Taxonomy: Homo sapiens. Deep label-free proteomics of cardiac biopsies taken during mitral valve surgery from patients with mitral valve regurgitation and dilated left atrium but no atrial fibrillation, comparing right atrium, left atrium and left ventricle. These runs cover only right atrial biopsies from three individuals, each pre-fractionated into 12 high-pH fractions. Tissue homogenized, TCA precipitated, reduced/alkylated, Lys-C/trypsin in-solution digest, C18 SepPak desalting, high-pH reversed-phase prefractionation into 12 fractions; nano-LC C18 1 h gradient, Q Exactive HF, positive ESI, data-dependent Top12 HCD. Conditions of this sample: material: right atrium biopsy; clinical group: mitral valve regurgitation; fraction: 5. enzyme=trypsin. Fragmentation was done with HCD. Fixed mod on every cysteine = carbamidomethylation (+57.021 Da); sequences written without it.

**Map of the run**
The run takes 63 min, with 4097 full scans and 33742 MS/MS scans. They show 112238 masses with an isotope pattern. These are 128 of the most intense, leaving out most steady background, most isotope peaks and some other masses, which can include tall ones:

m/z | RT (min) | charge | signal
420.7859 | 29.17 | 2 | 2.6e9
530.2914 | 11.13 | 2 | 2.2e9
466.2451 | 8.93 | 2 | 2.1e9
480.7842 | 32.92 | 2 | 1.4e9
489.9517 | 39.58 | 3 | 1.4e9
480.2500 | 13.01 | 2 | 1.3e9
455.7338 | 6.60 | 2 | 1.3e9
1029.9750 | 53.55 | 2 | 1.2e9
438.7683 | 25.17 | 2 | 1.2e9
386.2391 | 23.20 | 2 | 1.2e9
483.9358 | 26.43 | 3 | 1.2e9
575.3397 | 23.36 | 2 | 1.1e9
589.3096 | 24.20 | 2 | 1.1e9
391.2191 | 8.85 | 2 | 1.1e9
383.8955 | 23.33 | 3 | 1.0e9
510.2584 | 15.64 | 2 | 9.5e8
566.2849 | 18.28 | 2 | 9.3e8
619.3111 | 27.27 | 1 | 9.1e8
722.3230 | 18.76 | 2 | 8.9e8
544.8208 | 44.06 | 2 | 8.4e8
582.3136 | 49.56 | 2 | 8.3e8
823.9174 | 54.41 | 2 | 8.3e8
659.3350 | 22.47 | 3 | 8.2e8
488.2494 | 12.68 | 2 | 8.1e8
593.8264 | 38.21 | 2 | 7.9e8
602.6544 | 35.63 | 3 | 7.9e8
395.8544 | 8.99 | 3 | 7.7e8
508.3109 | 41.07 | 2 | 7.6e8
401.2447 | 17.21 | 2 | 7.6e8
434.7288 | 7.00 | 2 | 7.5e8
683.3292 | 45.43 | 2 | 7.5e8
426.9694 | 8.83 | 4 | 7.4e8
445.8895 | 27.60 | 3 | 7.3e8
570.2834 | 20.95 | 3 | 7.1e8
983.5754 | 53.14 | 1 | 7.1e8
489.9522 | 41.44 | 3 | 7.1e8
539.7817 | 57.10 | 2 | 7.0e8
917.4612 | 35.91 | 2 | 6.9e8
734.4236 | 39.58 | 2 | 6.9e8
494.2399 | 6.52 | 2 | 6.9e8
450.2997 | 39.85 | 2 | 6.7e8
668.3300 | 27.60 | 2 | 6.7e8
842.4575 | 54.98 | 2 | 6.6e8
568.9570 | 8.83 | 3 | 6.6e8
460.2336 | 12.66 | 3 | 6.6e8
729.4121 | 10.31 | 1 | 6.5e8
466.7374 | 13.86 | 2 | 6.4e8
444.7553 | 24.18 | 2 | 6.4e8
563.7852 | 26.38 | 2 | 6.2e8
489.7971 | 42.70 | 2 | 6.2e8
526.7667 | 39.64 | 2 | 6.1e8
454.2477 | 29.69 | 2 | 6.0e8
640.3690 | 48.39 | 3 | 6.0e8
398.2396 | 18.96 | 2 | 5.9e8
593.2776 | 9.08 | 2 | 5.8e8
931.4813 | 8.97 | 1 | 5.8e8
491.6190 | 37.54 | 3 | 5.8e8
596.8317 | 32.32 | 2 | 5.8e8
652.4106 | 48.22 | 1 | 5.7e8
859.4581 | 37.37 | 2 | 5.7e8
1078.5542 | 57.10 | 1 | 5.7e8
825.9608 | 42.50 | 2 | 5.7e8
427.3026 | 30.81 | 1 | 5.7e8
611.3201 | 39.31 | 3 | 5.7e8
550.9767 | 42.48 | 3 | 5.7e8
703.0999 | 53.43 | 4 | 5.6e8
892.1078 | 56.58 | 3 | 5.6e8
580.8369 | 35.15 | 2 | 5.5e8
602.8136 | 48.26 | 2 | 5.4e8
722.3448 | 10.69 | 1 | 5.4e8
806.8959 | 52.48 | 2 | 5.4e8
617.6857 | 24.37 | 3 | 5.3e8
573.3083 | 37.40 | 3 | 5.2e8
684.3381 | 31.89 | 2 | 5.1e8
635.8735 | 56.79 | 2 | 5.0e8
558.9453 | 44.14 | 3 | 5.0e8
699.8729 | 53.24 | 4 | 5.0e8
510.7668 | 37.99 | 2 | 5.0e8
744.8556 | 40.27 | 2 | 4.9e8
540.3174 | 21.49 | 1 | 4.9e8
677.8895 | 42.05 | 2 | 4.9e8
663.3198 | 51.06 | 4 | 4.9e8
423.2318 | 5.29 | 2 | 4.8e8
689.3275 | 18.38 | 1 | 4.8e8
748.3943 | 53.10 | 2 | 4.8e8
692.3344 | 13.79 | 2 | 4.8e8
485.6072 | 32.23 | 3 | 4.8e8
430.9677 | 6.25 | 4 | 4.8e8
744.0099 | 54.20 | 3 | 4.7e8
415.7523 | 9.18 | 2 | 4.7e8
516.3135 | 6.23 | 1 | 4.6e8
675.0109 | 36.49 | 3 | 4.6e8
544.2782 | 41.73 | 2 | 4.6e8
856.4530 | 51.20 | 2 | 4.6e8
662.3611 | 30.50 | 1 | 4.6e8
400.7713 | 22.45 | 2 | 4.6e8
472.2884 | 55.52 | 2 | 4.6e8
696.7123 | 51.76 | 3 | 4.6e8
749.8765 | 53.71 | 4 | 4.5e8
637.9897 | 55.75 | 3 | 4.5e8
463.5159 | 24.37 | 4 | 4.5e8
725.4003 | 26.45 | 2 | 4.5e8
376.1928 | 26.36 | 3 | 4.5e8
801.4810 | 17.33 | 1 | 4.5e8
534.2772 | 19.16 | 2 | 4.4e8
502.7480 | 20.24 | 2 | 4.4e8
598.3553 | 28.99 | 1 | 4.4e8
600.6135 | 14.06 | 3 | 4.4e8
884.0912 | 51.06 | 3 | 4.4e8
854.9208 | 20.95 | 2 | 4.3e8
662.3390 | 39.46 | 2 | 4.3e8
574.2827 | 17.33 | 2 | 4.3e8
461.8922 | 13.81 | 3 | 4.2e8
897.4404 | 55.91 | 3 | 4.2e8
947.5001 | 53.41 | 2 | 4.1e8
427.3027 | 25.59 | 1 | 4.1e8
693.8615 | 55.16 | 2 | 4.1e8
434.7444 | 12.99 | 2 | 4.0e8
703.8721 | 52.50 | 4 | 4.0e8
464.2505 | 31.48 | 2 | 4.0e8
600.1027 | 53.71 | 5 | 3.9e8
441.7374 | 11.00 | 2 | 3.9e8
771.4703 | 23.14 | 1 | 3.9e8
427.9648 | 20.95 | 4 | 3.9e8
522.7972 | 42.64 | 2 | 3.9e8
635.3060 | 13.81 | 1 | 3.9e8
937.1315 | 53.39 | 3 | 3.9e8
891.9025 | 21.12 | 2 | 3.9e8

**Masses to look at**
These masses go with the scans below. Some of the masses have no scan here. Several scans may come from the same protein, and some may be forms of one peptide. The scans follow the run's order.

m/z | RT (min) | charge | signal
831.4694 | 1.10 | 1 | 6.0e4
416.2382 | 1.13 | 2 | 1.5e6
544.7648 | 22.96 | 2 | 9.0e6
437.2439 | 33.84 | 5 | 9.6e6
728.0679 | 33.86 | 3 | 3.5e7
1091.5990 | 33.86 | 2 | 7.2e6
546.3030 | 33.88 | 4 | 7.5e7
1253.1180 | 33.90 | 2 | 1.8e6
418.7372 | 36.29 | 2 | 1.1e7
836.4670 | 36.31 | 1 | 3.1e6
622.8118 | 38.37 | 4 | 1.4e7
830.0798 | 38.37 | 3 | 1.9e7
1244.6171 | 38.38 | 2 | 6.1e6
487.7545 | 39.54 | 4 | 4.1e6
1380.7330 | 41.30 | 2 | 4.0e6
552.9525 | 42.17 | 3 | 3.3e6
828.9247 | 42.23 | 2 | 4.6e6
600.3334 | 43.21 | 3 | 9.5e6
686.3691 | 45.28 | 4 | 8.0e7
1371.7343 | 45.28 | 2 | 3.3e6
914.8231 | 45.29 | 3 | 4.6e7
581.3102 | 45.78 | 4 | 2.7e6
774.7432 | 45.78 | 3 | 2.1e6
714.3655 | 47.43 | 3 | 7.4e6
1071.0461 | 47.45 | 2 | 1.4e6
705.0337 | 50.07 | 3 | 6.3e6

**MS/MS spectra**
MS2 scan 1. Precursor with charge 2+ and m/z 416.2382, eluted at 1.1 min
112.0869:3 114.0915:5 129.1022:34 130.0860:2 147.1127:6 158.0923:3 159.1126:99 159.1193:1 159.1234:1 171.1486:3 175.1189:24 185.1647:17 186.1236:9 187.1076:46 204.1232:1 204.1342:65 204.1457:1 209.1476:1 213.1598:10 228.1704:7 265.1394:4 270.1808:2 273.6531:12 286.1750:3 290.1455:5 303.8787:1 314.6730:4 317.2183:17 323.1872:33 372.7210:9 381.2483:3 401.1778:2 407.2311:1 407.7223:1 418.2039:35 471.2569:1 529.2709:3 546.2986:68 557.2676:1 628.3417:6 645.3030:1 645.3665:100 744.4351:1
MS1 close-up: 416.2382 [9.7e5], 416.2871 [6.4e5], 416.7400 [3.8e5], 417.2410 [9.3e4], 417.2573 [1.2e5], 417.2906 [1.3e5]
Likeliest peptide: SVVKQDR
Probability correct: 99%
Other possibilities: n/a
Peak labels:
112.0869 3 imm. R-NH3
114.0915 5 unknown
129.1022 34 unknown
130.0860 2 unknown
147.1127 6 unknown
158.0923 3 y1-NH3
159.1126 99 a2
159.1193 1 unknown
159.1234 1 unknown
171.1486 3 unknown
175.1189 24 y1
185.1647 17 unknown
186.1236 9 unknown
187.1076 46 b2
204.1232 1 unknown
204.1342 65 unknown
204.1457 1 unknown
209.1476 1 unknown
213.1598 10 unknown
228.1704 7 int(VK)
265.1394 4 y4-NH3^2
270.1808 2 unknown
273.6531 12 y4^2
286.1750 3 b3
290.1455 5 y2
303.8787 1 unknown
314.6730 4 y5-NH3^2
317.2183 17 unknown
323.1872 33 y5^2
372.7210 9 y6^2
381.2483 3 unknown
401.1778 2 y3-NH3
407.2311 1 precursor-H2O^2
407.7223 1 precursor-NH3^2
418.2039 35 y3
471.2569 1 int(VKQD)
529.2709 3 y4-NH3
546.2986 68 y4
557.2676 1 unknown
628.3417 6 y5-NH3
645.3030 1 unknown
645.3665 100 y5
744.4351 1 y6

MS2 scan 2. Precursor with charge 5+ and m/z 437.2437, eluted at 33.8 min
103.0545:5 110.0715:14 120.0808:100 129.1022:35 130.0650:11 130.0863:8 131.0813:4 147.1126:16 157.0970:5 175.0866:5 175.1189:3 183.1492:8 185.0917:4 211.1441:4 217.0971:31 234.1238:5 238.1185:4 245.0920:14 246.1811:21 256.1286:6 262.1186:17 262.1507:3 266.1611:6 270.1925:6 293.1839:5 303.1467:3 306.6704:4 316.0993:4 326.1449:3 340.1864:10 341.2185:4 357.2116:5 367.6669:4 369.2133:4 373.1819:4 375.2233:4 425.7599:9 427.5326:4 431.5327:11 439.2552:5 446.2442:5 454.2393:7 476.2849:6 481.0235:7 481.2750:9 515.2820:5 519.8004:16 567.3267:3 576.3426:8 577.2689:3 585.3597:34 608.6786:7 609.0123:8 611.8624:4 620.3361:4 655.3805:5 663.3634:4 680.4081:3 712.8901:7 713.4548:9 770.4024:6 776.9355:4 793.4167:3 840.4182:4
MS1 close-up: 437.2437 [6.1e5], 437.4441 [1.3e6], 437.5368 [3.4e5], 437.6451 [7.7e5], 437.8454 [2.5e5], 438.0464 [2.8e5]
Likeliest peptide: FNPSALKDSALSTHKPIEVK
Probability correct: 99%
Other possibilities: n/a
Peak labels:
103.0545 5 unknown
110.0715 14 imm. H
120.0808 100 imm. F
129.1022 35 y1-H2O
130.0650 11 unknown
130.0863 8 y1-NH3
131.0813 4 unknown
147.1126 16 y1
157.0970 5 int(PS-CO)
175.0866 5 unknown
175.1189 3 unknown
183.1492 8 int(PI-CO)
185.0917 4 int(PS)
211.1441 4 int(PI)
217.0971 31 unknown
234.1238 5 a2
238.1185 4 int(PSA-H2O)
245.0920 14 b2-NH3
246.1811 21 y2
256.1286 6 int(PSA)
262.1186 17 b2
262.1507 3 unknown
266.1611 6 int(HK)
270.1925 6 unknown
293.1839 5 y5^2
303.1467 3 unknown
306.6704 4 unknown
316.0993 4 unknown
326.1449 3 int(STH)
340.1864 10 int(PIE)
341.2185 4 unknown
357.2116 5 y3-H2O
367.6669 4 unknown
369.2133 4 int(PSAL)
373.1819 4 unknown
375.2233 4 y3
425.7599 9 y7^2
427.5326 4 unknown
431.5327 11 unknown
439.2552 5 int(PIEV)
446.2442 5 unknown
454.2393 7 int(STHK)
476.2849 6 y8^2
481.0235 7 unknown
481.2750 9 unknown
515.2820 5 unknown
519.8004 16 y9^2
567.3267 3 unknown
576.3426 8 y10^2
577.2689 3 unknown
585.3597 34 y5
608.6786 7 y17^3
609.0123 8 y17^3 isotope
611.8624 4 y11^2
620.3361 4 unknown
655.3805 5 y12^2
663.3634 4 unknown
680.4081 3 unknown
712.8901 7 y13^2
713.4548 9 y6
770.4024 6 unknown
776.9355 4 y14^2
793.4167 3 unknown
840.4182 4 unknown

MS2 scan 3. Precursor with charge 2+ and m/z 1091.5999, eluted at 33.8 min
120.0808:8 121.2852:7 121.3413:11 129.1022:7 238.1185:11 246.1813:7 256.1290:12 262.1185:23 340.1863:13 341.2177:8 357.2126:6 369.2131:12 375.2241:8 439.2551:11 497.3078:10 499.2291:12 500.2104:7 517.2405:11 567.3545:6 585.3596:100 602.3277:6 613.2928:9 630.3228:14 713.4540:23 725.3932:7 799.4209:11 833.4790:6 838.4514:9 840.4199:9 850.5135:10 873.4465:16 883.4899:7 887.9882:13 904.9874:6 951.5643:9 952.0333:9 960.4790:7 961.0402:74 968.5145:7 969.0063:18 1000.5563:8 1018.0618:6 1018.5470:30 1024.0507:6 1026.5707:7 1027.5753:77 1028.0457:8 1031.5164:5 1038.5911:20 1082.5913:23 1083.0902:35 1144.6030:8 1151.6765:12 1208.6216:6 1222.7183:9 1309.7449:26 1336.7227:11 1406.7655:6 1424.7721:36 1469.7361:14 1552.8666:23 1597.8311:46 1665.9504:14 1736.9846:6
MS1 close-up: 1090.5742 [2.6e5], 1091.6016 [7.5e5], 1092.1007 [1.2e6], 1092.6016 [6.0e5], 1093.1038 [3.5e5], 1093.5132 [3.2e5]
The same neutral mass as scan 2, in a different charge state and at about the same time. The peaks in common include that scan's b2, y2, y3, y5 and y6.
Likeliest peptide: FNPSALKDSALSTHKPIEVK
Probability correct: 99%
Other possibilities: n/a
Peak labels:
120.0808 8 imm. F
121.2852 7 unknown
121.3413 11 unknown
129.1022 7 y1-H2O
238.1185 11 int(PSA-H2O)
246.1813 7 y2
256.1290 12 int(PSA)
262.1185 23 b2
340.1863 13 int(PIE)
341.2177 8 unknown
357.2126 6 y3-H2O
369.2131 12 int(PSAL)
375.2241 8 y3
439.2551 11 int(PIEV)
497.3078 10 int(PSALK)
499.2291 12 b5-H2O
500.2104 7 b5-NH3
517.2405 11 b5
567.3545 6 y5-H2O
585.3596 100 y5
602.3277 6 a6
613.2928 9 b6-NH3
630.3228 14 b6
713.4540 23 y6
725.3932 7 unknown
799.4209 11 b15^2
833.4790 6 y15^2
838.4514 9 unknown
840.4199 9 unknown
850.5135 10 y7
873.4465 16 b8
883.4899 7 unknown
887.9882 13 unknown
904.9874 6 unknown
951.5643 9 y8
952.0333 9 y18-H2O^2
960.4790 7 b9
961.0402 74 y18^2
968.5145 7 unknown
969.0063 18 b18^2
1000.5563 8 unknown
1018.0618 6 y19^2
1018.5470 30 b19^2
1024.0507 6 unknown
1026.5707 7 unknown
1027.5753 77 unknown
1028.0457 8 unknown
1031.5164 5 b10
1038.5911 20 y9
1082.5913 23 precursor-H2O^2
1083.0902 35 precursor-NH3^2
1144.6030 8 b11
1151.6765 12 y10
1208.6216 6 unknown
1222.7183 9 y11
1309.7449 26 y12
1336.7227 11 unknown
1406.7655 6 y13-H2O
1424.7721 36 y13
1469.7361 14 b14
1552.8666 23 y14
1597.8311 46 b15
1665.9504 14 y15
1736.9846 6 y16

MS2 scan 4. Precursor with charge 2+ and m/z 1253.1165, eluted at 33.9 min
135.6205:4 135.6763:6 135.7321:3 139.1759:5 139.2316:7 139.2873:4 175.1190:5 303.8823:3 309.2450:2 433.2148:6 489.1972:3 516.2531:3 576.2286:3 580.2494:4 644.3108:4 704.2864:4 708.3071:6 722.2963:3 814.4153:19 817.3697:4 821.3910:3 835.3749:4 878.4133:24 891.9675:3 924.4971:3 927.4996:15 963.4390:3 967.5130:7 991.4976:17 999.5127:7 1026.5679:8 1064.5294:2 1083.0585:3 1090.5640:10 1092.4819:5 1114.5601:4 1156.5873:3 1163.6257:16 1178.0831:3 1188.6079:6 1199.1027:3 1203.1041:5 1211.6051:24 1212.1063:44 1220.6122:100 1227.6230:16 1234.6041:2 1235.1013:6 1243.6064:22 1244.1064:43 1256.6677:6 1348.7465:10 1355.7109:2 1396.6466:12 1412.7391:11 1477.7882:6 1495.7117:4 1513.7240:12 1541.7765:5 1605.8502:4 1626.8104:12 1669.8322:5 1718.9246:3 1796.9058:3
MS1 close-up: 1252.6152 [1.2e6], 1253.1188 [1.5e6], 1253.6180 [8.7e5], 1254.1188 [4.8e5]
Likeliest peptide: EFTESQLQEGKHVIGLQM(ox)GSNR picked at isotope +1
Probability correct: 99%
Other possibilities: n/a
Peak labels:
135.6205 4 unknown
135.6763 6 unknown
135.7321 3 unknown
139.1759 5 unknown
139.2316 7 unknown
139.2873 4 unknown
175.1190 5 y1
303.8823 3 unknown
309.2450 2 unknown
433.2148 6 y4
489.1972 3 b4-H2O
516.2531 3 y5-CH4SO
576.2286 3 b5-H2O
580.2494 4 y5
644.3108 4 y6-CH4SO
704.2864 4 b6-H2O
708.3071 6 y6
722.2963 3 b6
814.4153 19 y8-CH4SO
817.3697 4 b7-H2O
821.3910 3 y7
835.3749 4 b7
878.4133 24 y8
891.9675 3 y16^2
924.4971 3 unknown
927.4996 15 y9-CH4SO
963.4390 3 b8
967.5130 7 y18-CH4SO^2
991.4976 17 y9
999.5127 7 y18^2
1026.5679 8 y10-CH4SO
1064.5294 2 unknown
1083.0585 3 unknown
1090.5640 10 y10
1092.4819 5 b9
1114.5601 4 y20^2
1156.5873 3 unknown
1163.6257 16 y11-CH4SO
1178.0831 3 unknown
1188.6079 6 unknown
1199.1027 3 unknown
1203.1041 5 unknown
1211.6051 24 unknown
1212.1063 44 unknown
1220.6122 100 precursor-CH4SO^2
1227.6230 16 y11
1234.6041 2 unknown
1235.1013 6 unknown
1243.6064 22 precursor-H2O^2
1244.1064 43 precursor-NH3^2
1256.6677 6 unknown
1348.7465 10 y13-CH4SO
1355.7109 2 y12
1396.6466 12 b12-H2O
1412.7391 11 y13
1477.7882 6 y14-CH4SO
1495.7117 4 b13-H2O
1513.7240 12 b13
1541.7765 5 y14
1605.8502 4 y15-CH4SO
1626.8104 12 b14
1669.8322 5 y15
1718.9246 3 y16-CH4SO
1796.9058 3 b16

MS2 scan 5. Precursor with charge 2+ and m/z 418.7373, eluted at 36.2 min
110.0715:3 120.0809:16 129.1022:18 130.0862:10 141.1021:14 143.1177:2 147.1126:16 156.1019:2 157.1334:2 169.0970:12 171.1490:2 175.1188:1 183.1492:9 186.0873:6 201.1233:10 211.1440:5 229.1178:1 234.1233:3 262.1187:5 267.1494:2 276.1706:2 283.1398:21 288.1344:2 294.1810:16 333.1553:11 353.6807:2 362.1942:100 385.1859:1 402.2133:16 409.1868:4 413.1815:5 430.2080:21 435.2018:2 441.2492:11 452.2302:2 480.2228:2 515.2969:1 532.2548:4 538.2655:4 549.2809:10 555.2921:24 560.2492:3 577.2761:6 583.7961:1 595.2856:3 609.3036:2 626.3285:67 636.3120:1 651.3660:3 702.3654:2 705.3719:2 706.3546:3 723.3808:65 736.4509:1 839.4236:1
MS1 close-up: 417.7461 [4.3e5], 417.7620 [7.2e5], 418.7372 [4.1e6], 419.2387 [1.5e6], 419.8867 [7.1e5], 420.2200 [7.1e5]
Likeliest peptide: LPANFFK
Probability correct: 99%
Other possibilities: n/a
Peak labels:
110.0715 3 unknown
120.0809 16 imm. F
129.1022 18 y1-H2O
130.0862 10 y1-NH3
141.1021 14 int(PA-CO)
143.1177 2 unknown
147.1126 16 y1
156.1019 2 unknown
157.1334 2 unknown
169.0970 12 int(PA)
171.1490 2 unknown
175.1188 1 unknown
183.1492 9 a2
186.0873 6 int(AN)
201.1233 10 unknown
211.1440 5 b2
229.1178 1 unknown
234.1233 3 int(NF-CO)
262.1187 5 int(NF)
267.1494 2 unknown
276.1706 2 y2-H2O
283.1398 21 int(PAN)
288.1344 2 unknown
294.1810 16 y2
333.1553 11 int(ANF)
353.6807 2 y6-NH3^2
362.1942 100 y6^2
385.1859 1 unknown
402.2133 16 unknown
409.1868 4 int(NFF)
413.1815 5 unknown
430.2080 21 int(PANF)
435.2018 2 unknown
441.2492 11 y3
452.2302 2 unknown
480.2228 2 int(ANFF)
515.2969 1 unknown
532.2548 4 unknown
538.2655 4 y4-NH3
549.2809 10 unknown
555.2921 24 y4
560.2492 3 unknown
577.2761 6 int(PANFF)
583.7961 1 unknown
595.2856 3 unknown
609.3036 2 y5-NH3
626.3285 67 y5
636.3120 1 unknown
651.3660 3 unknown
702.3654 2 unknown
705.3719 2 unknown
706.3546 3 y6-NH3
723.3808 65 y6
736.4509 1 unknown
839.4236 1 unknown

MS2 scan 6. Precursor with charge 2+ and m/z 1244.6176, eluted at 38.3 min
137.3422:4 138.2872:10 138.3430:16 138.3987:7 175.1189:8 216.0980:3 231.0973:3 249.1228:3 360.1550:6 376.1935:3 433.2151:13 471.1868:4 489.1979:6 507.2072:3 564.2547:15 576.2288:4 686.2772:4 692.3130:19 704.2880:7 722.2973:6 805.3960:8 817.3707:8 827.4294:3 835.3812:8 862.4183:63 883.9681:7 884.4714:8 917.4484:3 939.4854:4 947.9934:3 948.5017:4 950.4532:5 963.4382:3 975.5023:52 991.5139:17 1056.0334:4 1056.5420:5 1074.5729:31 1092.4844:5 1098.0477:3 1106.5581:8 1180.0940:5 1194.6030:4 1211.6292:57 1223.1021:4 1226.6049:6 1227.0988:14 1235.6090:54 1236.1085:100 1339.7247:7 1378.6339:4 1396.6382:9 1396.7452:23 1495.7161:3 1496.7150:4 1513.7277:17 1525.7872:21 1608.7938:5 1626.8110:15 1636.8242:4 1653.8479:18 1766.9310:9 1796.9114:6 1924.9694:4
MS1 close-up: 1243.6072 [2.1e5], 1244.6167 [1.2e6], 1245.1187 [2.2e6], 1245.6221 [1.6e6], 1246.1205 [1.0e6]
Likeliest peptide: EFTESQLQEGKHVIGLQMGSNR
Probability correct: 99%
Other possibilities: n/a
Peak labels:
137.3422 4 unknown
138.2872 10 unknown
138.3430 16 unknown
138.3987 7 unknown
175.1189 8 y1
216.0980 3 int(SQ)
231.0973 3 int(TE)
249.1228 3 a2
360.1550 6 b3-H2O
376.1935 3 y3
433.2151 13 y4
471.1868 4 unknown
489.1979 6 b4-H2O
507.2072 3 b4
564.2547 15 y5
576.2288 4 b5-H2O
686.2772 4 unknown
692.3130 19 y6
704.2880 7 b6-H2O
722.2973 6 b6
805.3960 8 y7
817.3707 8 b7-H2O
827.4294 3 y15^2
835.3812 8 b7
862.4183 63 y8
883.9681 7 y16^2
884.4714 8 y16^2 isotope
917.4484 3 unknown
939.4854 4 y17-NH3^2
947.9934 3 y17^2
948.5017 4 y17^2 isotope
950.4532 5 unknown
963.4382 3 b8
975.5023 52 y9
991.5139 17 y18^2
1056.0334 4 y19^2
1056.5420 5 y19^2 isotope
1074.5729 31 y10
1092.4844 5 b9
1098.0477 3 y20-NH3^2
1106.5581 8 y20^2
1180.0940 5 y21^2
1194.6030 4 y11-NH3
1211.6292 57 y11
1223.1021 4 unknown
1226.6049 6 unknown
1227.0988 14 unknown
1235.6090 54 precursor-H2O^2
1236.1085 100 precursor-NH3^2
1339.7247 7 y12
1378.6339 4 unknown
1396.6382 9 b12-H2O
1396.7452 23 y13
1495.7161 3 b13-H2O
1496.7150 4 b13-H2O isotope
1513.7277 17 b13
1525.7872 21 y14
1608.7938 5 b14-H2O
1626.8110 15 b14
1636.8242 4 y15-NH3
1653.8479 18 y15
1766.9310 9 y16
1796.9114 6 b16
1924.9694 4 b17

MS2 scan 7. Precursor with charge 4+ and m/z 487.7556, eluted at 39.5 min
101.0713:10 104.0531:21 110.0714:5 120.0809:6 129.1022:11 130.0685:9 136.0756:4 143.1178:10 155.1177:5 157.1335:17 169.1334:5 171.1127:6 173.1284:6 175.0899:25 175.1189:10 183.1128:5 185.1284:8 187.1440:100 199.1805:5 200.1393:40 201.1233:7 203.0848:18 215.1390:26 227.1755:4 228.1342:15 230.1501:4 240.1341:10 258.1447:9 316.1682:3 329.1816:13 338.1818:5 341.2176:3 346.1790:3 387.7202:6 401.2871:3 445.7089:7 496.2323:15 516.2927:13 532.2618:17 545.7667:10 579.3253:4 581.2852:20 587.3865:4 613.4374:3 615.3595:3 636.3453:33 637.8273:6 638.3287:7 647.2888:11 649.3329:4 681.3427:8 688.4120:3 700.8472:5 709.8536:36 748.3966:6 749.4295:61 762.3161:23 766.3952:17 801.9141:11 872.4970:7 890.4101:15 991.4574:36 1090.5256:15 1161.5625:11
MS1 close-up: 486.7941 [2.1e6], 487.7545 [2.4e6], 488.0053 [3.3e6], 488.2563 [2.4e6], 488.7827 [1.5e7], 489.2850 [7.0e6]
Likeliest peptide: TLMALGSLAVTKN(deam)DGHYR
Probability correct: 99%
Other possibilities: n/a
Peak labels:
101.0713 10 unknown
104.0531 21 imm. M
110.0714 5 imm. H
120.0809 6 unknown
129.1022 11 unknown
130.0685 9 unknown
136.0756 4 imm. Y
143.1178 10 int(LG-CO)
155.1177 5 unknown
157.1335 17 int(AL-CO)
169.1334 5 unknown
171.1127 6 int(LG)
173.1284 6 int(SL-CO)
175.0899 25 int(MA-CO)
175.1189 10 y1
183.1128 5 int(SL-H2O)
185.1284 8 int(AL)
187.1440 100 a2
199.1805 5 unknown
200.1393 40 unknown
201.1233 7 int(SL)
203.0848 18 int(MA)
215.1390 26 b2
227.1755 4 unknown
228.1342 15 unknown
230.1501 4 int(TK)
240.1341 10 int(LGS-H2O)
258.1447 9 int(LGS)
316.1682 3 int(LMA)
329.1816 13 int(ALGS)
338.1818 5 y2
341.2176 3 unknown
346.1790 3 b3
387.7202 6 unknown
401.2871 3 unknown
445.7089 7 y7^2
496.2323 15 y8^2
516.2927 13 unknown
532.2618 17 y4
545.7667 10 y9^2
579.3253 4 unknown
581.2852 20 y10^2
587.3865 4 unknown
613.4374 3 unknown
615.3595 3 unknown
636.3453 33 unknown
637.8273 6 y11^2
638.3287 7 y11^2 isotope
647.2888 11 y5
649.3329 4 unknown
681.3427 8 y12^2
688.4120 3 unknown
700.8472 5 y13-H2O^2
709.8536 36 y13^2
748.3966 6 unknown
749.4295 61 unknown
762.3161 23 y6
766.3952 17 y14^2
801.9141 11 y15^2
872.4970 7 unknown
890.4101 15 y7
991.4574 36 y8
1090.5256 15 y9
1161.5625 11 y10

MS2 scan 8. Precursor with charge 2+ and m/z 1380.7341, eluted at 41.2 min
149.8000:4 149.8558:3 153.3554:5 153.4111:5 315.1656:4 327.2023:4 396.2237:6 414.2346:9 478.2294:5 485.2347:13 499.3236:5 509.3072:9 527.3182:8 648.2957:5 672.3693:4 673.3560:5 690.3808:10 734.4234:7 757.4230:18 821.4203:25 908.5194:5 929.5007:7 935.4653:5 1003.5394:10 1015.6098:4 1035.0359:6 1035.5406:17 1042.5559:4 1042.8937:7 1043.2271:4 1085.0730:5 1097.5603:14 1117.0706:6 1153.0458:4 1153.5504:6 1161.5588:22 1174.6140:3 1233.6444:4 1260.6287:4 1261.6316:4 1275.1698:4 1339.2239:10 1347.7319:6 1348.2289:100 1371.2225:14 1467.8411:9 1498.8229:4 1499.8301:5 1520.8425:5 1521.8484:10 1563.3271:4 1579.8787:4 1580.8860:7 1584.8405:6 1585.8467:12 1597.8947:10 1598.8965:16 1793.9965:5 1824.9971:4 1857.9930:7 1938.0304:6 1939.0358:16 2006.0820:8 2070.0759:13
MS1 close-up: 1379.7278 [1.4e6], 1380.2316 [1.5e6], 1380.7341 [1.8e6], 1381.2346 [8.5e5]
Likeliest peptide: LVNSLYPDGSKPVKVPENPPSM(ox)VFK picked at isotope +2
Probability correct: 85%
Other possibilities: something unlisted (confidence 15%)
Peak labels:
149.8000 4 unknown
149.8558 3 unknown
153.3554 5 unknown
153.4111 5 unknown
315.1656 4 int(NSL)
327.2023 4 b3
396.2237 6 b4-H2O
414.2346 9 b4
478.2294 5 int(NSLY)
485.2347 13 int(PDGSK)
499.3236 5 a5
509.3072 9 b5-H2O
527.3182 8 b5
648.2957 5 unknown
672.3693 4 b6-H2O
673.3560 5 b6-NH3
690.3808 10 b6
734.4234 7 unknown
757.4230 18 y7-CH4SO
821.4203 25 y7
908.5194 5 unknown
929.5007 7 unknown
935.4653 5 y8
1003.5394 10 unknown
1015.6098 4 unknown
1035.0359 6 y19^2
1035.5406 17 y19^2 isotope
1042.5559 4 unknown
1042.8937 7 unknown
1043.2271 4 unknown
1085.0730 5 unknown
1097.5603 14 y10-CH4SO
1117.0706 6 unknown
1153.0458 4 unknown
1153.5504 6 unknown
1161.5588 22 y10
1174.6140 3 b11
1233.6444 4 unknown
1260.6287 4 y11
1261.6316 4 y11 isotope
1275.1698 4 unknown
1339.2239 10 unknown
1347.7319 6 precursor-CH4SO^2
1348.2289 100 precursor-CH4SO^2 isotope
1371.2225 14 precursor-NH3^2
1467.8411 9 unknown
1498.8229 4 b14
1499.8301 5 b14 isotope
1520.8425 5 y14-CH4SO
1521.8484 10 y14-CH4SO isotope
1563.3271 4 unknown
1579.8787 4 b15-H2O
1580.8860 7 b15-H2O isotope
1584.8405 6 y14
1585.8467 12 y14 isotope
1597.8947 10 b15
1598.8965 16 b15 isotope
1793.9965 5 unknown
1824.9971 4 unknown
1857.9930 7 unknown
1938.0304 6 b18
1939.0358 16 b18 isotope
2006.0820 8 unknown
2070.0759 13 unknown

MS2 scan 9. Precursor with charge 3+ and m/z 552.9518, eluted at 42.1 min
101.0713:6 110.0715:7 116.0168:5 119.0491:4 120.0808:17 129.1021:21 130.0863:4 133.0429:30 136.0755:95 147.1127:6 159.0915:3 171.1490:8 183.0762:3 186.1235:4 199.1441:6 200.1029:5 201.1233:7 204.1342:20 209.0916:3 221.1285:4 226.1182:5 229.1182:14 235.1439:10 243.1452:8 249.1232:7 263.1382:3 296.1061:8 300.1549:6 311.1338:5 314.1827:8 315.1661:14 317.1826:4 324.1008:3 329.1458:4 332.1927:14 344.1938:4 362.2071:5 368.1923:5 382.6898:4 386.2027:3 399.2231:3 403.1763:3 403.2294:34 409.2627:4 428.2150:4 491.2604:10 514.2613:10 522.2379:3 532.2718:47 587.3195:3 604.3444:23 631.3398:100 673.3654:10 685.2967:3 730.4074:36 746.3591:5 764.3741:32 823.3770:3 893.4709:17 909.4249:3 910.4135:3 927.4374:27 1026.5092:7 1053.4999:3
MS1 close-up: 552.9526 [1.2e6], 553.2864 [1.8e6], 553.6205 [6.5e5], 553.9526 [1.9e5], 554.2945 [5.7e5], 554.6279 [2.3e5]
Likeliest peptide: NKTFLCYVVEAQGK
Probability correct: 99%
Other possibilities: n/a
Peak labels:
101.0713 6 imm. Q
110.0715 7 unknown
116.0168 5 unknown
119.0491 4 unknown
120.0808 17 imm. F
129.1021 21 y1-H2O
130.0863 4 y1-NH3
133.0429 30 imm. C(cam)
136.0755 95 imm. Y
147.1127 6 y1
159.0915 3 unknown
171.1490 8 int(VV-CO)
183.0762 3 unknown
186.1235 4 y2-H2O
199.1441 6 int(VV)
200.1029 5 int(AQ)
201.1233 7 int(VE-CO)
204.1342 20 y2
209.0916 3 unknown
221.1285 4 int(TF-CO)
226.1182 5 b2-NH3
229.1182 14 int(VE)
235.1439 10 int(YV-CO)
243.1452 8 b2
249.1232 7 int(TF)
263.1382 3 int(YV)
296.1061 8 int(CY-CO)
300.1549 6 int(VEA)
311.1338 5 int(EAQ-H2O)
314.1827 8 y3-H2O
315.1661 14 y3-NH3
317.1826 4 unknown
324.1008 3 int(CY)
329.1458 4 int(EAQ)
332.1927 14 y3
344.1938 4 b3
362.2071 5 int(TFL)
368.1923 5 unknown
382.6898 4 b6^2
386.2027 3 y4-NH3
399.2231 3 int(VVEA)
403.1763 3 unknown
403.2294 34 y4
409.2627 4 unknown
428.2150 4 int(VEAQ)
491.2604 10 b4
514.2613 10 y5-H2O
522.2379 3 int(TFLC)
532.2718 47 y5
587.3195 3 b5-NH3
604.3444 23 b5
631.3398 100 y6
673.3654 10 unknown
685.2967 3 unknown
730.4074 36 y7
746.3591 5 b6-H2O
764.3741 32 b6
823.3770 3 unknown
893.4709 17 y8
909.4249 3 b7-H2O
910.4135 3 b7-NH3
927.4374 27 b7
1026.5092 7 b8
1053.4999 3 y9

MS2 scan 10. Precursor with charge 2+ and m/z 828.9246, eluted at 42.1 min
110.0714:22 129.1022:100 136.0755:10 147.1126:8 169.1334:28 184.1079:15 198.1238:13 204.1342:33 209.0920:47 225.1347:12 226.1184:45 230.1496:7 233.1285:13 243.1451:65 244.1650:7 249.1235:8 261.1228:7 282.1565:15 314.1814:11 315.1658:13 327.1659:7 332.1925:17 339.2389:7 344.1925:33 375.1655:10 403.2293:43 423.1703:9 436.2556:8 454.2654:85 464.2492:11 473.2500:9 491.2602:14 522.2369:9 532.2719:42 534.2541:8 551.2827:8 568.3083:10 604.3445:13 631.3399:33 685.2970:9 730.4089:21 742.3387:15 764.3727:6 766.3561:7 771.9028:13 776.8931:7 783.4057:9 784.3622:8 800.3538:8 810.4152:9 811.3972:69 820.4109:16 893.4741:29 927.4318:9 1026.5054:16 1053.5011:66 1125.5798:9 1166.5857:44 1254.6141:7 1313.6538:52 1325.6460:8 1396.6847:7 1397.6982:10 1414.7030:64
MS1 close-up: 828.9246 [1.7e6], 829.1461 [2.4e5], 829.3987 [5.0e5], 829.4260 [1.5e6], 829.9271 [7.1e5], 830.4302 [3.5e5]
Same neutral mass as scan 9, at another charge and at about the same time. Shared peaks include that scan's y2, y3, y4, y5, y6, y7, y8 and y9.
Likeliest peptide: NKTFLCYVVEAQGK
Probability correct: 99%
Other possibilities: n/a
Peak labels:
110.0714 22 unknown
129.1022 100 y1-H2O
136.0755 10 imm. Y
147.1126 8 y1
169.1334 28 unknown
184.1079 15 unknown
198.1238 13 unknown
204.1342 33 y2
209.0920 47 unknown
225.1347 12 b2-H2O
226.1184 45 b2-NH3
230.1496 7 int(KT)
233.1285 13 unknown
243.1451 65 b2
244.1650 7 unknown
249.1235 8 int(TF)
261.1228 7 unknown
282.1565 15 unknown
314.1814 11 y3-H2O
315.1658 13 y3-NH3
327.1659 7 b3-NH3
332.1925 17 y3
339.2389 7 unknown
344.1925 33 b3
375.1655 10 unknown
403.2293 43 y4
423.1703 9 int(CYV)
436.2556 8 unknown
454.2654 85 unknown
464.2492 11 unknown
473.2500 9 b4-H2O
491.2602 14 b4
522.2369 9 int(TFLC)
532.2719 42 y5
534.2541 8 unknown
551.2827 8 unknown
568.3083 10 unknown
604.3445 13 b5
631.3399 33 y6
685.2970 9 unknown
730.4089 21 y7
742.3387 15 unknown
764.3727 6 b6
766.3561 7 unknown
771.9028 13 y13^2
776.8931 7 unknown
783.4057 9 unknown
784.3622 8 unknown
800.3538 8 unknown
810.4152 9 unknown
811.3972 69 unknown
820.4109 16 precursor-NH3^2
893.4741 29 y8
927.4318 9 b7
1026.5054 16 b8
1053.5011 66 y9
1125.5798 9 b9
1166.5857 44 y10
1254.6141 7 b10
1313.6538 52 y11
1325.6460 8 b11
1396.6847 7 y12-H2O
1397.6982 10 y12-H2O isotope
1414.7030 64 y12

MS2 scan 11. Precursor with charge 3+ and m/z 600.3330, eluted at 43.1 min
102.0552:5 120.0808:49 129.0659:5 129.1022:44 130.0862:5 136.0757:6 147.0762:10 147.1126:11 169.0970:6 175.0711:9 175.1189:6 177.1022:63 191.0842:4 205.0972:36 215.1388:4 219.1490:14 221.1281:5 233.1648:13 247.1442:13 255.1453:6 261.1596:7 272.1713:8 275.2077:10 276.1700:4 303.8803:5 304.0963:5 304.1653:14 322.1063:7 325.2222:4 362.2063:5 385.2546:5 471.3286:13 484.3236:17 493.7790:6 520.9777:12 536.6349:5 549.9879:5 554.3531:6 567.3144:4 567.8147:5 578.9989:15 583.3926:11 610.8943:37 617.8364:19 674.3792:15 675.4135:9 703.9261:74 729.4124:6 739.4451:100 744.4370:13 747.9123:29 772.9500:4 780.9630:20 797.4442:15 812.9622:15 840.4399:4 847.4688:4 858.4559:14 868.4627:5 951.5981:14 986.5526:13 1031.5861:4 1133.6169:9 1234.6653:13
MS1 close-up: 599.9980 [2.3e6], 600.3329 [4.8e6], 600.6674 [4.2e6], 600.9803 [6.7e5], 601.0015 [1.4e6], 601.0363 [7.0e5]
Likeliest peptide: unassigned

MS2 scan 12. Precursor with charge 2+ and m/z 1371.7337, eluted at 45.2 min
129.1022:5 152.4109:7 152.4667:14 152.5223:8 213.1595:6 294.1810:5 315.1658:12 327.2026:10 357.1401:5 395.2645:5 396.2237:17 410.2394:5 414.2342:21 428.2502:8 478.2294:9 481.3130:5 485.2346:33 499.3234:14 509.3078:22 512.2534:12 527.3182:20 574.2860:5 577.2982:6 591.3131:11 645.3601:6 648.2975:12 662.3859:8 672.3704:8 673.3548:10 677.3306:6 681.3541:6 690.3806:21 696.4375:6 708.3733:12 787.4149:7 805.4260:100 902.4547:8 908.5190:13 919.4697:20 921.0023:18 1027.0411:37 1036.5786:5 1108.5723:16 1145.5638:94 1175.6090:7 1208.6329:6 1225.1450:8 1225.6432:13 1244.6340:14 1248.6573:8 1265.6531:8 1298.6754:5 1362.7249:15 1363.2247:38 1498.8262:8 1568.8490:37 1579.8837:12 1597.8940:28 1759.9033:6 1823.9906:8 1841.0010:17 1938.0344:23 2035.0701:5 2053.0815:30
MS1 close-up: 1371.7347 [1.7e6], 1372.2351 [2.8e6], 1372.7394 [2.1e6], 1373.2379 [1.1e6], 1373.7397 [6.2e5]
Likeliest peptide: LVNSLYPDGSKPVKVPENPPSMVFK
Probability correct: 99%
Other possibilities: n/a
Peak labels:
129.1022 5 y1-H2O
152.4109 7 unknown
152.4667 14 unknown
152.5223 8 unknown
213.1595 6 b2
294.1810 5 y2
315.1658 12 int(NSL)
327.2026 10 b3
357.1401 5 int(PDGS)
395.2645 5 unknown
396.2237 17 b4-H2O
410.2394 5 unknown
414.2342 21 b4
428.2502 8 unknown
478.2294 9 int(NSLY)
481.3130 5 unknown
485.2346 33 int(PDGSK)
499.3234 14 a5
509.3078 22 b5-H2O
512.2534 12 int(PPSMV)
527.3182 20 b5
574.2860 5 unknown
577.2982 6 unknown
591.3131 11 unknown
645.3601 6 unknown
648.2975 12 unknown
662.3859 8 a6
672.3704 8 b6-H2O
673.3548 10 b6-NH3
677.3306 6 unknown
681.3541 6 unknown
690.3806 21 b6
696.4375 6 unknown
708.3733 12 y6
787.4149 7 y7-H2O
805.4260 100 y7
902.4547 8 b8
908.5190 13 unknown
919.4697 20 y8
921.0023 18 y17^2
1027.0411 37 y19^2
1036.5786 5 unknown
1108.5723 16 y20^2
1145.5638 94 y10
1175.6090 7 b22^2
1208.6329 6 y22^2
1225.1450 8 b23^2
1225.6432 13 b23^2 isotope
1244.6340 14 y11
1248.6573 8 unknown
1265.6531 8 y23^2
1298.6754 5 b24^2
1362.7249 15 precursor-H2O^2
1363.2247 38 precursor-NH3^2
1498.8262 8 b14
1568.8490 37 y14
1579.8837 12 b15-H2O
1597.8940 28 b15
1759.9033 6 unknown
1823.9906 8 b17
1841.0010 17 y17
1938.0344 23 b18
2035.0701 5 b19
2053.0815 30 y19

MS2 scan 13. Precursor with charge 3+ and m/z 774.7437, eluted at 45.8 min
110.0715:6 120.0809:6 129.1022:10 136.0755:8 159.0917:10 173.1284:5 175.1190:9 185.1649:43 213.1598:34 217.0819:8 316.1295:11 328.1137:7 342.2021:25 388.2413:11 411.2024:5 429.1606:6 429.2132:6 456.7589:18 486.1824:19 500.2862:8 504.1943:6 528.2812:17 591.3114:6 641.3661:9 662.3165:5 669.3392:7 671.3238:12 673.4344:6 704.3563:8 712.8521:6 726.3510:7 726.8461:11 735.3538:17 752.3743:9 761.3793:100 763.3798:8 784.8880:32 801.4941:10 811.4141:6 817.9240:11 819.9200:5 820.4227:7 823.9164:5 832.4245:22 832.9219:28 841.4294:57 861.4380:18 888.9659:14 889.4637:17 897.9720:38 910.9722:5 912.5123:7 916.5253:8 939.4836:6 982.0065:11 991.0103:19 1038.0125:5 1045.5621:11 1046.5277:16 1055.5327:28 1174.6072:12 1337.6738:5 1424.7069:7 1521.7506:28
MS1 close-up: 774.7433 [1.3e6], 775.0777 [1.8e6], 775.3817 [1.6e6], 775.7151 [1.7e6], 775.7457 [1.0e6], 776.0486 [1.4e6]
Likeliest peptide: LVEWIIVQCGPDVGRPDRGR
Probability correct: 99%
Other possibilities: n/a
Peak labels:
110.0715 6 unknown
120.0809 6 unknown
129.1022 10 unknown
136.0755 8 unknown
159.0917 10 imm. W
173.1284 5 unknown
175.1190 9 y1
185.1649 43 a2
213.1598 34 b2
217.0819 8 unknown
316.1295 11 int(EW)
328.1137 7 unknown
342.2021 25 b3
388.2413 11 y3
411.2024 5 int(EWI-H2O)
429.1606 6 unknown
429.2132 6 int(EWI)
456.7589 18 y8^2
486.1824 19 unknown
500.2862 8 a4
504.1943 6 unknown
528.2812 17 b4
591.3114 6 y11^2
641.3661 9 b5
662.3165 5 y12-H2O^2
669.3392 7 unknown
671.3238 12 y12^2
673.4344 6 unknown
704.3563 8 unknown
712.8521 6 unknown
726.3510 7 y13-H2O^2
726.8461 11 y13-NH3^2
735.3538 17 y13^2
752.3743 9 unknown
761.3793 100 unknown
763.3798 8 unknown
784.8880 32 y14^2
801.4941 10 unknown
811.4141 6 unknown
817.9240 11 unknown
819.9200 5 unknown
820.4227 7 unknown
823.9164 5 unknown
832.4245 22 y15-H2O^2
832.9219 28 y15-NH3^2
841.4294 57 y15^2
861.4380 18 unknown
888.9659 14 y16-H2O^2
889.4637 17 y16-NH3^2
897.9720 38 y16^2
910.9722 5 unknown
912.5123 7 y8
916.5253 8 unknown
939.4836 6 unknown
982.0065 11 y17-H2O^2
991.0103 19 y17^2
1038.0125 5 unknown
1045.5621 11 unknown
1046.5277 16 y18-H2O^2
1055.5327 28 y18^2
1174.6072 12 unknown
1337.6738 5 unknown
1424.7069 7 unknown
1521.7506 28 unknown

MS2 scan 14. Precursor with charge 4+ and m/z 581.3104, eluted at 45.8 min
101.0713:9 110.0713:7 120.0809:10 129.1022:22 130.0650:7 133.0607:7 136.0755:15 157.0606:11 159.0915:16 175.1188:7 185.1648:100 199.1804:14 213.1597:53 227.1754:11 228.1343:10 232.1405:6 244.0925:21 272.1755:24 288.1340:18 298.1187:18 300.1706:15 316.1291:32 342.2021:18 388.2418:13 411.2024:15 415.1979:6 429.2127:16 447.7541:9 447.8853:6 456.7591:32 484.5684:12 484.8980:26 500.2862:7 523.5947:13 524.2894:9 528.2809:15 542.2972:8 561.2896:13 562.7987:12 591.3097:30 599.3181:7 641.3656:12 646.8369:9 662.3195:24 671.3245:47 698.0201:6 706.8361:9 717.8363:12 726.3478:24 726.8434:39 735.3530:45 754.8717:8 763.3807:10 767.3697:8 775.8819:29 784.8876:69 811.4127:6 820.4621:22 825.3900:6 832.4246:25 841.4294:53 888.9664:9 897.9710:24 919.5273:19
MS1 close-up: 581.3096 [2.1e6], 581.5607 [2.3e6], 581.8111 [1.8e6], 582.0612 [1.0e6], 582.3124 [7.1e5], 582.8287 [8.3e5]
The same neutral mass as scan 13, at another charge and at about the same time. Shared peaks include scan 13's y3, y8^2, y11^2, y12^2, y13^2, y14^2, y15^2 and y16^2.
Likeliest peptide: LVEWIIVQCGPDVGRPDRGR
Probability correct: 99%
Other possibilities: n/a
Peak labels:
101.0713 9 imm. Q
110.0713 7 unknown
120.0809 10 unknown
129.1022 22 unknown
130.0650 7 unknown
133.0607 7 unknown
136.0755 15 unknown
157.0606 11 unknown
159.0915 16 imm. W
175.1188 7 y1
185.1648 100 a2
199.1804 14 int(II-CO)
213.1597 53 b2
227.1754 11 int(II)
228.1343 10 int(VQ)
232.1405 6 y2
244.0925 21 unknown
272.1755 24 int(WI-CO)
288.1340 18 int(EW-CO)
298.1187 18 int(EW-H2O)
300.1706 15 int(WI)
316.1291 32 int(EW)
342.2021 18 b3
388.2418 13 y3
411.2024 15 int(EWI-H2O)
415.1979 6 int(VEW)
429.2127 16 int(EWI)
447.7541 9 y8-H2O^2
447.8853 6 y12^3
456.7591 32 y8^2
484.5684 12 unknown
484.8980 26 unknown
500.2862 7 a4
523.5947 13 y14^3
524.2894 9 unknown
528.2809 15 b4
542.2972 8 int(EWII)
561.2896 13 y15^3
562.7987 12 y10^2
591.3097 30 y11^2
599.3181 7 unknown
641.3656 12 b5
646.8369 9 unknown
662.3195 24 y12-H2O^2
671.3245 47 y12^2
698.0201 6 unknown
706.8361 9 unknown
717.8363 12 unknown
726.3478 24 y13-H2O^2
726.8434 39 y13-NH3^2
735.3530 45 y13^2
754.8717 8 unknown
763.3807 10 unknown
767.3697 8 unknown
775.8819 29 y14-H2O^2
784.8876 69 y14^2
811.4127 6 unknown
820.4621 22 unknown
825.3900 6 unknown
832.4246 25 y15-H2O^2
841.4294 53 y15^2
888.9664 9 y16-H2O^2
897.9710 24 y16^2
919.5273 19 unknown

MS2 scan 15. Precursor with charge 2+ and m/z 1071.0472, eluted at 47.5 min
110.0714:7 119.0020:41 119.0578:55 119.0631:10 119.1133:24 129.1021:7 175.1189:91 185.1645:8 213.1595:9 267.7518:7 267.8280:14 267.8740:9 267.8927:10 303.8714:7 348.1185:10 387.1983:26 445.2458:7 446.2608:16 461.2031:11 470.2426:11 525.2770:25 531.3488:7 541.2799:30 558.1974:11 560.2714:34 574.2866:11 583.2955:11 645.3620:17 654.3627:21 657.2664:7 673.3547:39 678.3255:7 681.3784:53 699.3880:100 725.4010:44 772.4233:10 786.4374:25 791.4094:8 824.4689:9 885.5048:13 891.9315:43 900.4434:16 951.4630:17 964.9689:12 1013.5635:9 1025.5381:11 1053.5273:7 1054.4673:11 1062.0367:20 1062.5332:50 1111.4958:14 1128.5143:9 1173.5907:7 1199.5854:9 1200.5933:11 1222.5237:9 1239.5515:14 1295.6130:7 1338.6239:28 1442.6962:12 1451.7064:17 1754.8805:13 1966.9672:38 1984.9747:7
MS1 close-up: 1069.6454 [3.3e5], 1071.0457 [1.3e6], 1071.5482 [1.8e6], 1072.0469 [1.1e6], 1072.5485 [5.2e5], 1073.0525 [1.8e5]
Against scan 13, this peptide measures about 181.13 Da lighter. The peaks in common include scan 13's b2 and y1. Moved by the same mass, divided by the ion's charge: that scan's y17^2 to 900.4434 (y15^2 here), y18^2 to 964.9689 (y16^2 here).
Likeliest peptide: LVEW(diox)IIVQCGPDVGRPDR
Probability correct: 90%
Other possibilities: n/a
Peak labels:
110.0714 7 unknown
119.0020 41 unknown
119.0578 55 unknown
119.0631 10 unknown
119.1133 24 unknown
129.1021 7 unknown
175.1189 91 y1
185.1645 8 a2
213.1595 9 b2
267.7518 7 unknown
267.8280 14 unknown
267.8740 9 unknown
267.8927 10 unknown
303.8714 7 unknown
348.1185 10 int(EW(diox))
387.1983 26 y3
445.2458 7 int(W(diox)II)
446.2608 16 unknown
461.2031 11 int(EW(diox)I)
470.2426 11 unknown
525.2770 25 int(PDVGR)
531.3488 7 unknown
541.2799 30 unknown
558.1974 11 unknown
560.2714 34 b4
574.2866 11 int(EW(diox)II)
583.2955 11 y5-NH3
645.3620 17 a5
654.3627 21 unknown
657.2664 7 unknown
673.3547 39 b5
678.3255 7 y12^2
681.3784 53 y6-H2O
699.3880 100 y6
725.4010 44 unknown
772.4233 10 unknown
786.4374 25 b6
791.4094 8 y14^2
824.4689 9 unknown
885.5048 13 b7
891.9315 43 y15-NH3^2
900.4434 16 y15^2
951.4630 17 y9-NH3
964.9689 12 y16^2
1013.5635 9 b8
1025.5381 11 unknown
1053.5273 7 unknown
1054.4673 11 unknown
1062.0367 20 precursor-H2O^2
1062.5332 50 precursor-NH3^2
1111.4958 14 y10-NH3
1128.5143 9 y10
1173.5907 7 b9
1199.5854 9 unknown
1200.5933 11 unknown
1222.5237 9 unknown
1239.5515 14 y11-NH3
1295.6130 7 unknown
1338.6239 28 y12-NH3
1442.6962 12 b12
1451.7064 17 y13-NH3
1754.8805 13 b15
1966.9672 38 b17
1984.9747 7 unknown

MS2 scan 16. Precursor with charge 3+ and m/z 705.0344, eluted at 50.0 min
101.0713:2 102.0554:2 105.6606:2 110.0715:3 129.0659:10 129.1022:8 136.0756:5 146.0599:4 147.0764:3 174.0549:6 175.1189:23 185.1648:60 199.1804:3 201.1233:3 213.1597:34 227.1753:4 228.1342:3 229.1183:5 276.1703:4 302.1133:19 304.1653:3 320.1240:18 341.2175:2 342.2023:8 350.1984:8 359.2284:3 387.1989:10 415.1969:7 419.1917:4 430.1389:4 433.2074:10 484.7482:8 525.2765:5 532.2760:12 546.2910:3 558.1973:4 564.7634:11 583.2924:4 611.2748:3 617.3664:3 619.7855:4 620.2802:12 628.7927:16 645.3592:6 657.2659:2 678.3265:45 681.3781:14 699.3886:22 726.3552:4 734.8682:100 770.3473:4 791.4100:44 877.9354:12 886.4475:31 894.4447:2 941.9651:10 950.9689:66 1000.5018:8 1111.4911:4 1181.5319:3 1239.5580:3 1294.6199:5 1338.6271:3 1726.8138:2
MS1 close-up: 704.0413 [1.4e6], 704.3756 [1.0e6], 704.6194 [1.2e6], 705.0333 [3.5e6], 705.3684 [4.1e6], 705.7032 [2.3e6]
Relative to scan 15, this peptide measures about 28.00 Da lighter. The peaks in common include scan 15's b2, y1, y3, y6, y12^2 and y14^2. Moved by the same mass, divided by the ion's charge: that scan's b4 to 532.2760, b5 to 645.3592, y15^2 to 886.4475, y16^2 to 950.9689.
Likeliest peptide: LVEW(kyn)IIVQCGPDVGRPDR
Probability correct: 90%
Other possibilities: n/a
Peak labels:
101.0713 2 imm. Q
102.0554 2 imm. E
105.6606 2 unknown
110.0715 3 unknown
129.0659 10 unknown
129.1022 8 unknown
136.0756 5 unknown
146.0599 4 unknown
147.0764 3 unknown
174.0549 6 unknown
175.1189 23 y1
185.1648 60 a2
199.1804 3 int(II-CO)
201.1233 3 int(VE-CO)
213.1597 34 b2
227.1753 4 int(II)
228.1342 3 int(VQ)
229.1183 5 int(VE)
276.1703 4 int(W(kyn)I-CO)
302.1133 19 int(EW(kyn)-H2O)
304.1653 3 int(W(kyn)I)
320.1240 18 int(EW(kyn))
341.2175 2 int(IVQ)
342.2023 8 b3
350.1984 8 y6^2
359.2284 3 unknown
387.1989 10 y3
415.1969 7 int(EW(kyn)I-H2O)
419.1917 4 int(VEW(kyn))
430.1389 4 int(CGPD)
433.2074 10 int(EW(kyn)I)
484.7482 8 y9^2
525.2765 5 int(PDVGR)
532.2760 12 b4
546.2910 3 int(EW(kyn)II)
558.1973 4 unknown
564.7634 11 y10^2
583.2924 4 y5-NH3
611.2748 3 unknown
617.3664 3 a5
619.7855 4 y11-H2O^2
620.2802 12 y11-NH3^2
628.7927 16 y11^2
645.3592 6 b5
657.2659 2 unknown
678.3265 45 y12^2
681.3781 14 y6-H2O
699.3886 22 y6
726.3552 4 y13-NH3^2
734.8682 100 y13^2
770.3473 4 unknown
791.4100 44 y14^2
877.9354 12 y15-NH3^2
886.4475 31 y15^2
894.4447 2 y8-NH3
941.9651 10 y16-H2O^2
950.9689 66 y16^2
1000.5018 8 y17^2
1111.4911 4 y10-NH3
1181.5319 3 unknown
1239.5580 3 y11-NH3
1294.6199 5 unknown
1338.6271 3 y12-NH3
1726.8138 2 unknown

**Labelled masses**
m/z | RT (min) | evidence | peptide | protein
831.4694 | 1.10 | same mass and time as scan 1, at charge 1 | SVVKQDR | PDP1
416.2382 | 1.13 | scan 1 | SVVKQDR | PDP1
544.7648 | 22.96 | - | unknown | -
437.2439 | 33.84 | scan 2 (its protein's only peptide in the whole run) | FNPSALKDSALSTHKPIEVK | LDB3 (or a close relative) (rests on one peptide)
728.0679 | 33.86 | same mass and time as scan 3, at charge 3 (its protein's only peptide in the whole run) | FNPSALKDSALSTHKPIEVK | LDB3 (or a close relative) (rests on one peptide)
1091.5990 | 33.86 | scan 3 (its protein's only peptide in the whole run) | FNPSALKDSALSTHKPIEVK | LDB3 (or a close relative) (rests on one peptide)
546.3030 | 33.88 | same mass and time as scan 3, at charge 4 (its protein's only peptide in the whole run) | FNPSALKDSALSTHKPIEVK | LDB3 (or a close relative) (rests on one peptide)
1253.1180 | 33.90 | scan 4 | EFTESQLQEGKHVIGLQM(ox)GSNR picked at isotope +1 | TAGLN
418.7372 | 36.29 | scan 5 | LPANFFK | APOBEC2
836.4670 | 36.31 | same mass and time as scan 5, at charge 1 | LPANFFK | APOBEC2
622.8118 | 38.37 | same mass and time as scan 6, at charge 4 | EFTESQLQEGKHVIGLQMGSNR | TAGLN
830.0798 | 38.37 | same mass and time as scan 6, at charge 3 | EFTESQLQEGKHVIGLQMGSNR | TAGLN
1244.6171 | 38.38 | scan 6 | EFTESQLQEGKHVIGLQMGSNR | TAGLN
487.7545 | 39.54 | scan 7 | TLMALGSLAVTKN(deam)DGHYR | TAGLN
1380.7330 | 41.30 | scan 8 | LVNSLYPDGSKPVKVPENPPSM(ox)VFK picked at isotope +2 | TAGLN
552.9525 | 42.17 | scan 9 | NKTFLCYVVEAQGK | APOBEC2
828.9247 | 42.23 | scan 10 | NKTFLCYVVEAQGK | APOBEC2
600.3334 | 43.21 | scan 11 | unknown | -
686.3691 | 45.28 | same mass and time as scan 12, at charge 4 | LVNSLYPDGSKPVKVPENPPSMVFK | TAGLN
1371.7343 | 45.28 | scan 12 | LVNSLYPDGSKPVKVPENPPSMVFK | TAGLN
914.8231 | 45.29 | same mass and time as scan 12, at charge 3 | LVNSLYPDGSKPVKVPENPPSMVFK | TAGLN
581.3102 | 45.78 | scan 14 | LVEWIIVQCGPDVGRPDRGR | TAGLN
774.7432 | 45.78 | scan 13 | LVEWIIVQCGPDVGRPDRGR | TAGLN
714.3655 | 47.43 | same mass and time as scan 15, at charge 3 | LVEW(diox)IIVQCGPDVGRPDR | TAGLN
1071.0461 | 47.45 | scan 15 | LVEW(diox)IIVQCGPDVGRPDR | TAGLN
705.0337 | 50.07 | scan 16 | LVEW(kyn)IIVQCGPDVGRPDR | TAGLN

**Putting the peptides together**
- Scans 4, 6, 7, 8, 12, 13, 14, 15 and 16: 5 peptides of Transgelin (TAGLN, Q01995). These scans cover residues 30-49, 65-89, 129-146 and 162-183 of its 201 residues.
- Scans 5, 9 and 10: 2 peptides of C->U-editing enzyme APOBEC-2 (APOBEC2, Q9Y235). These scans cover residues 47-53 and 66-79 of its 224 residues.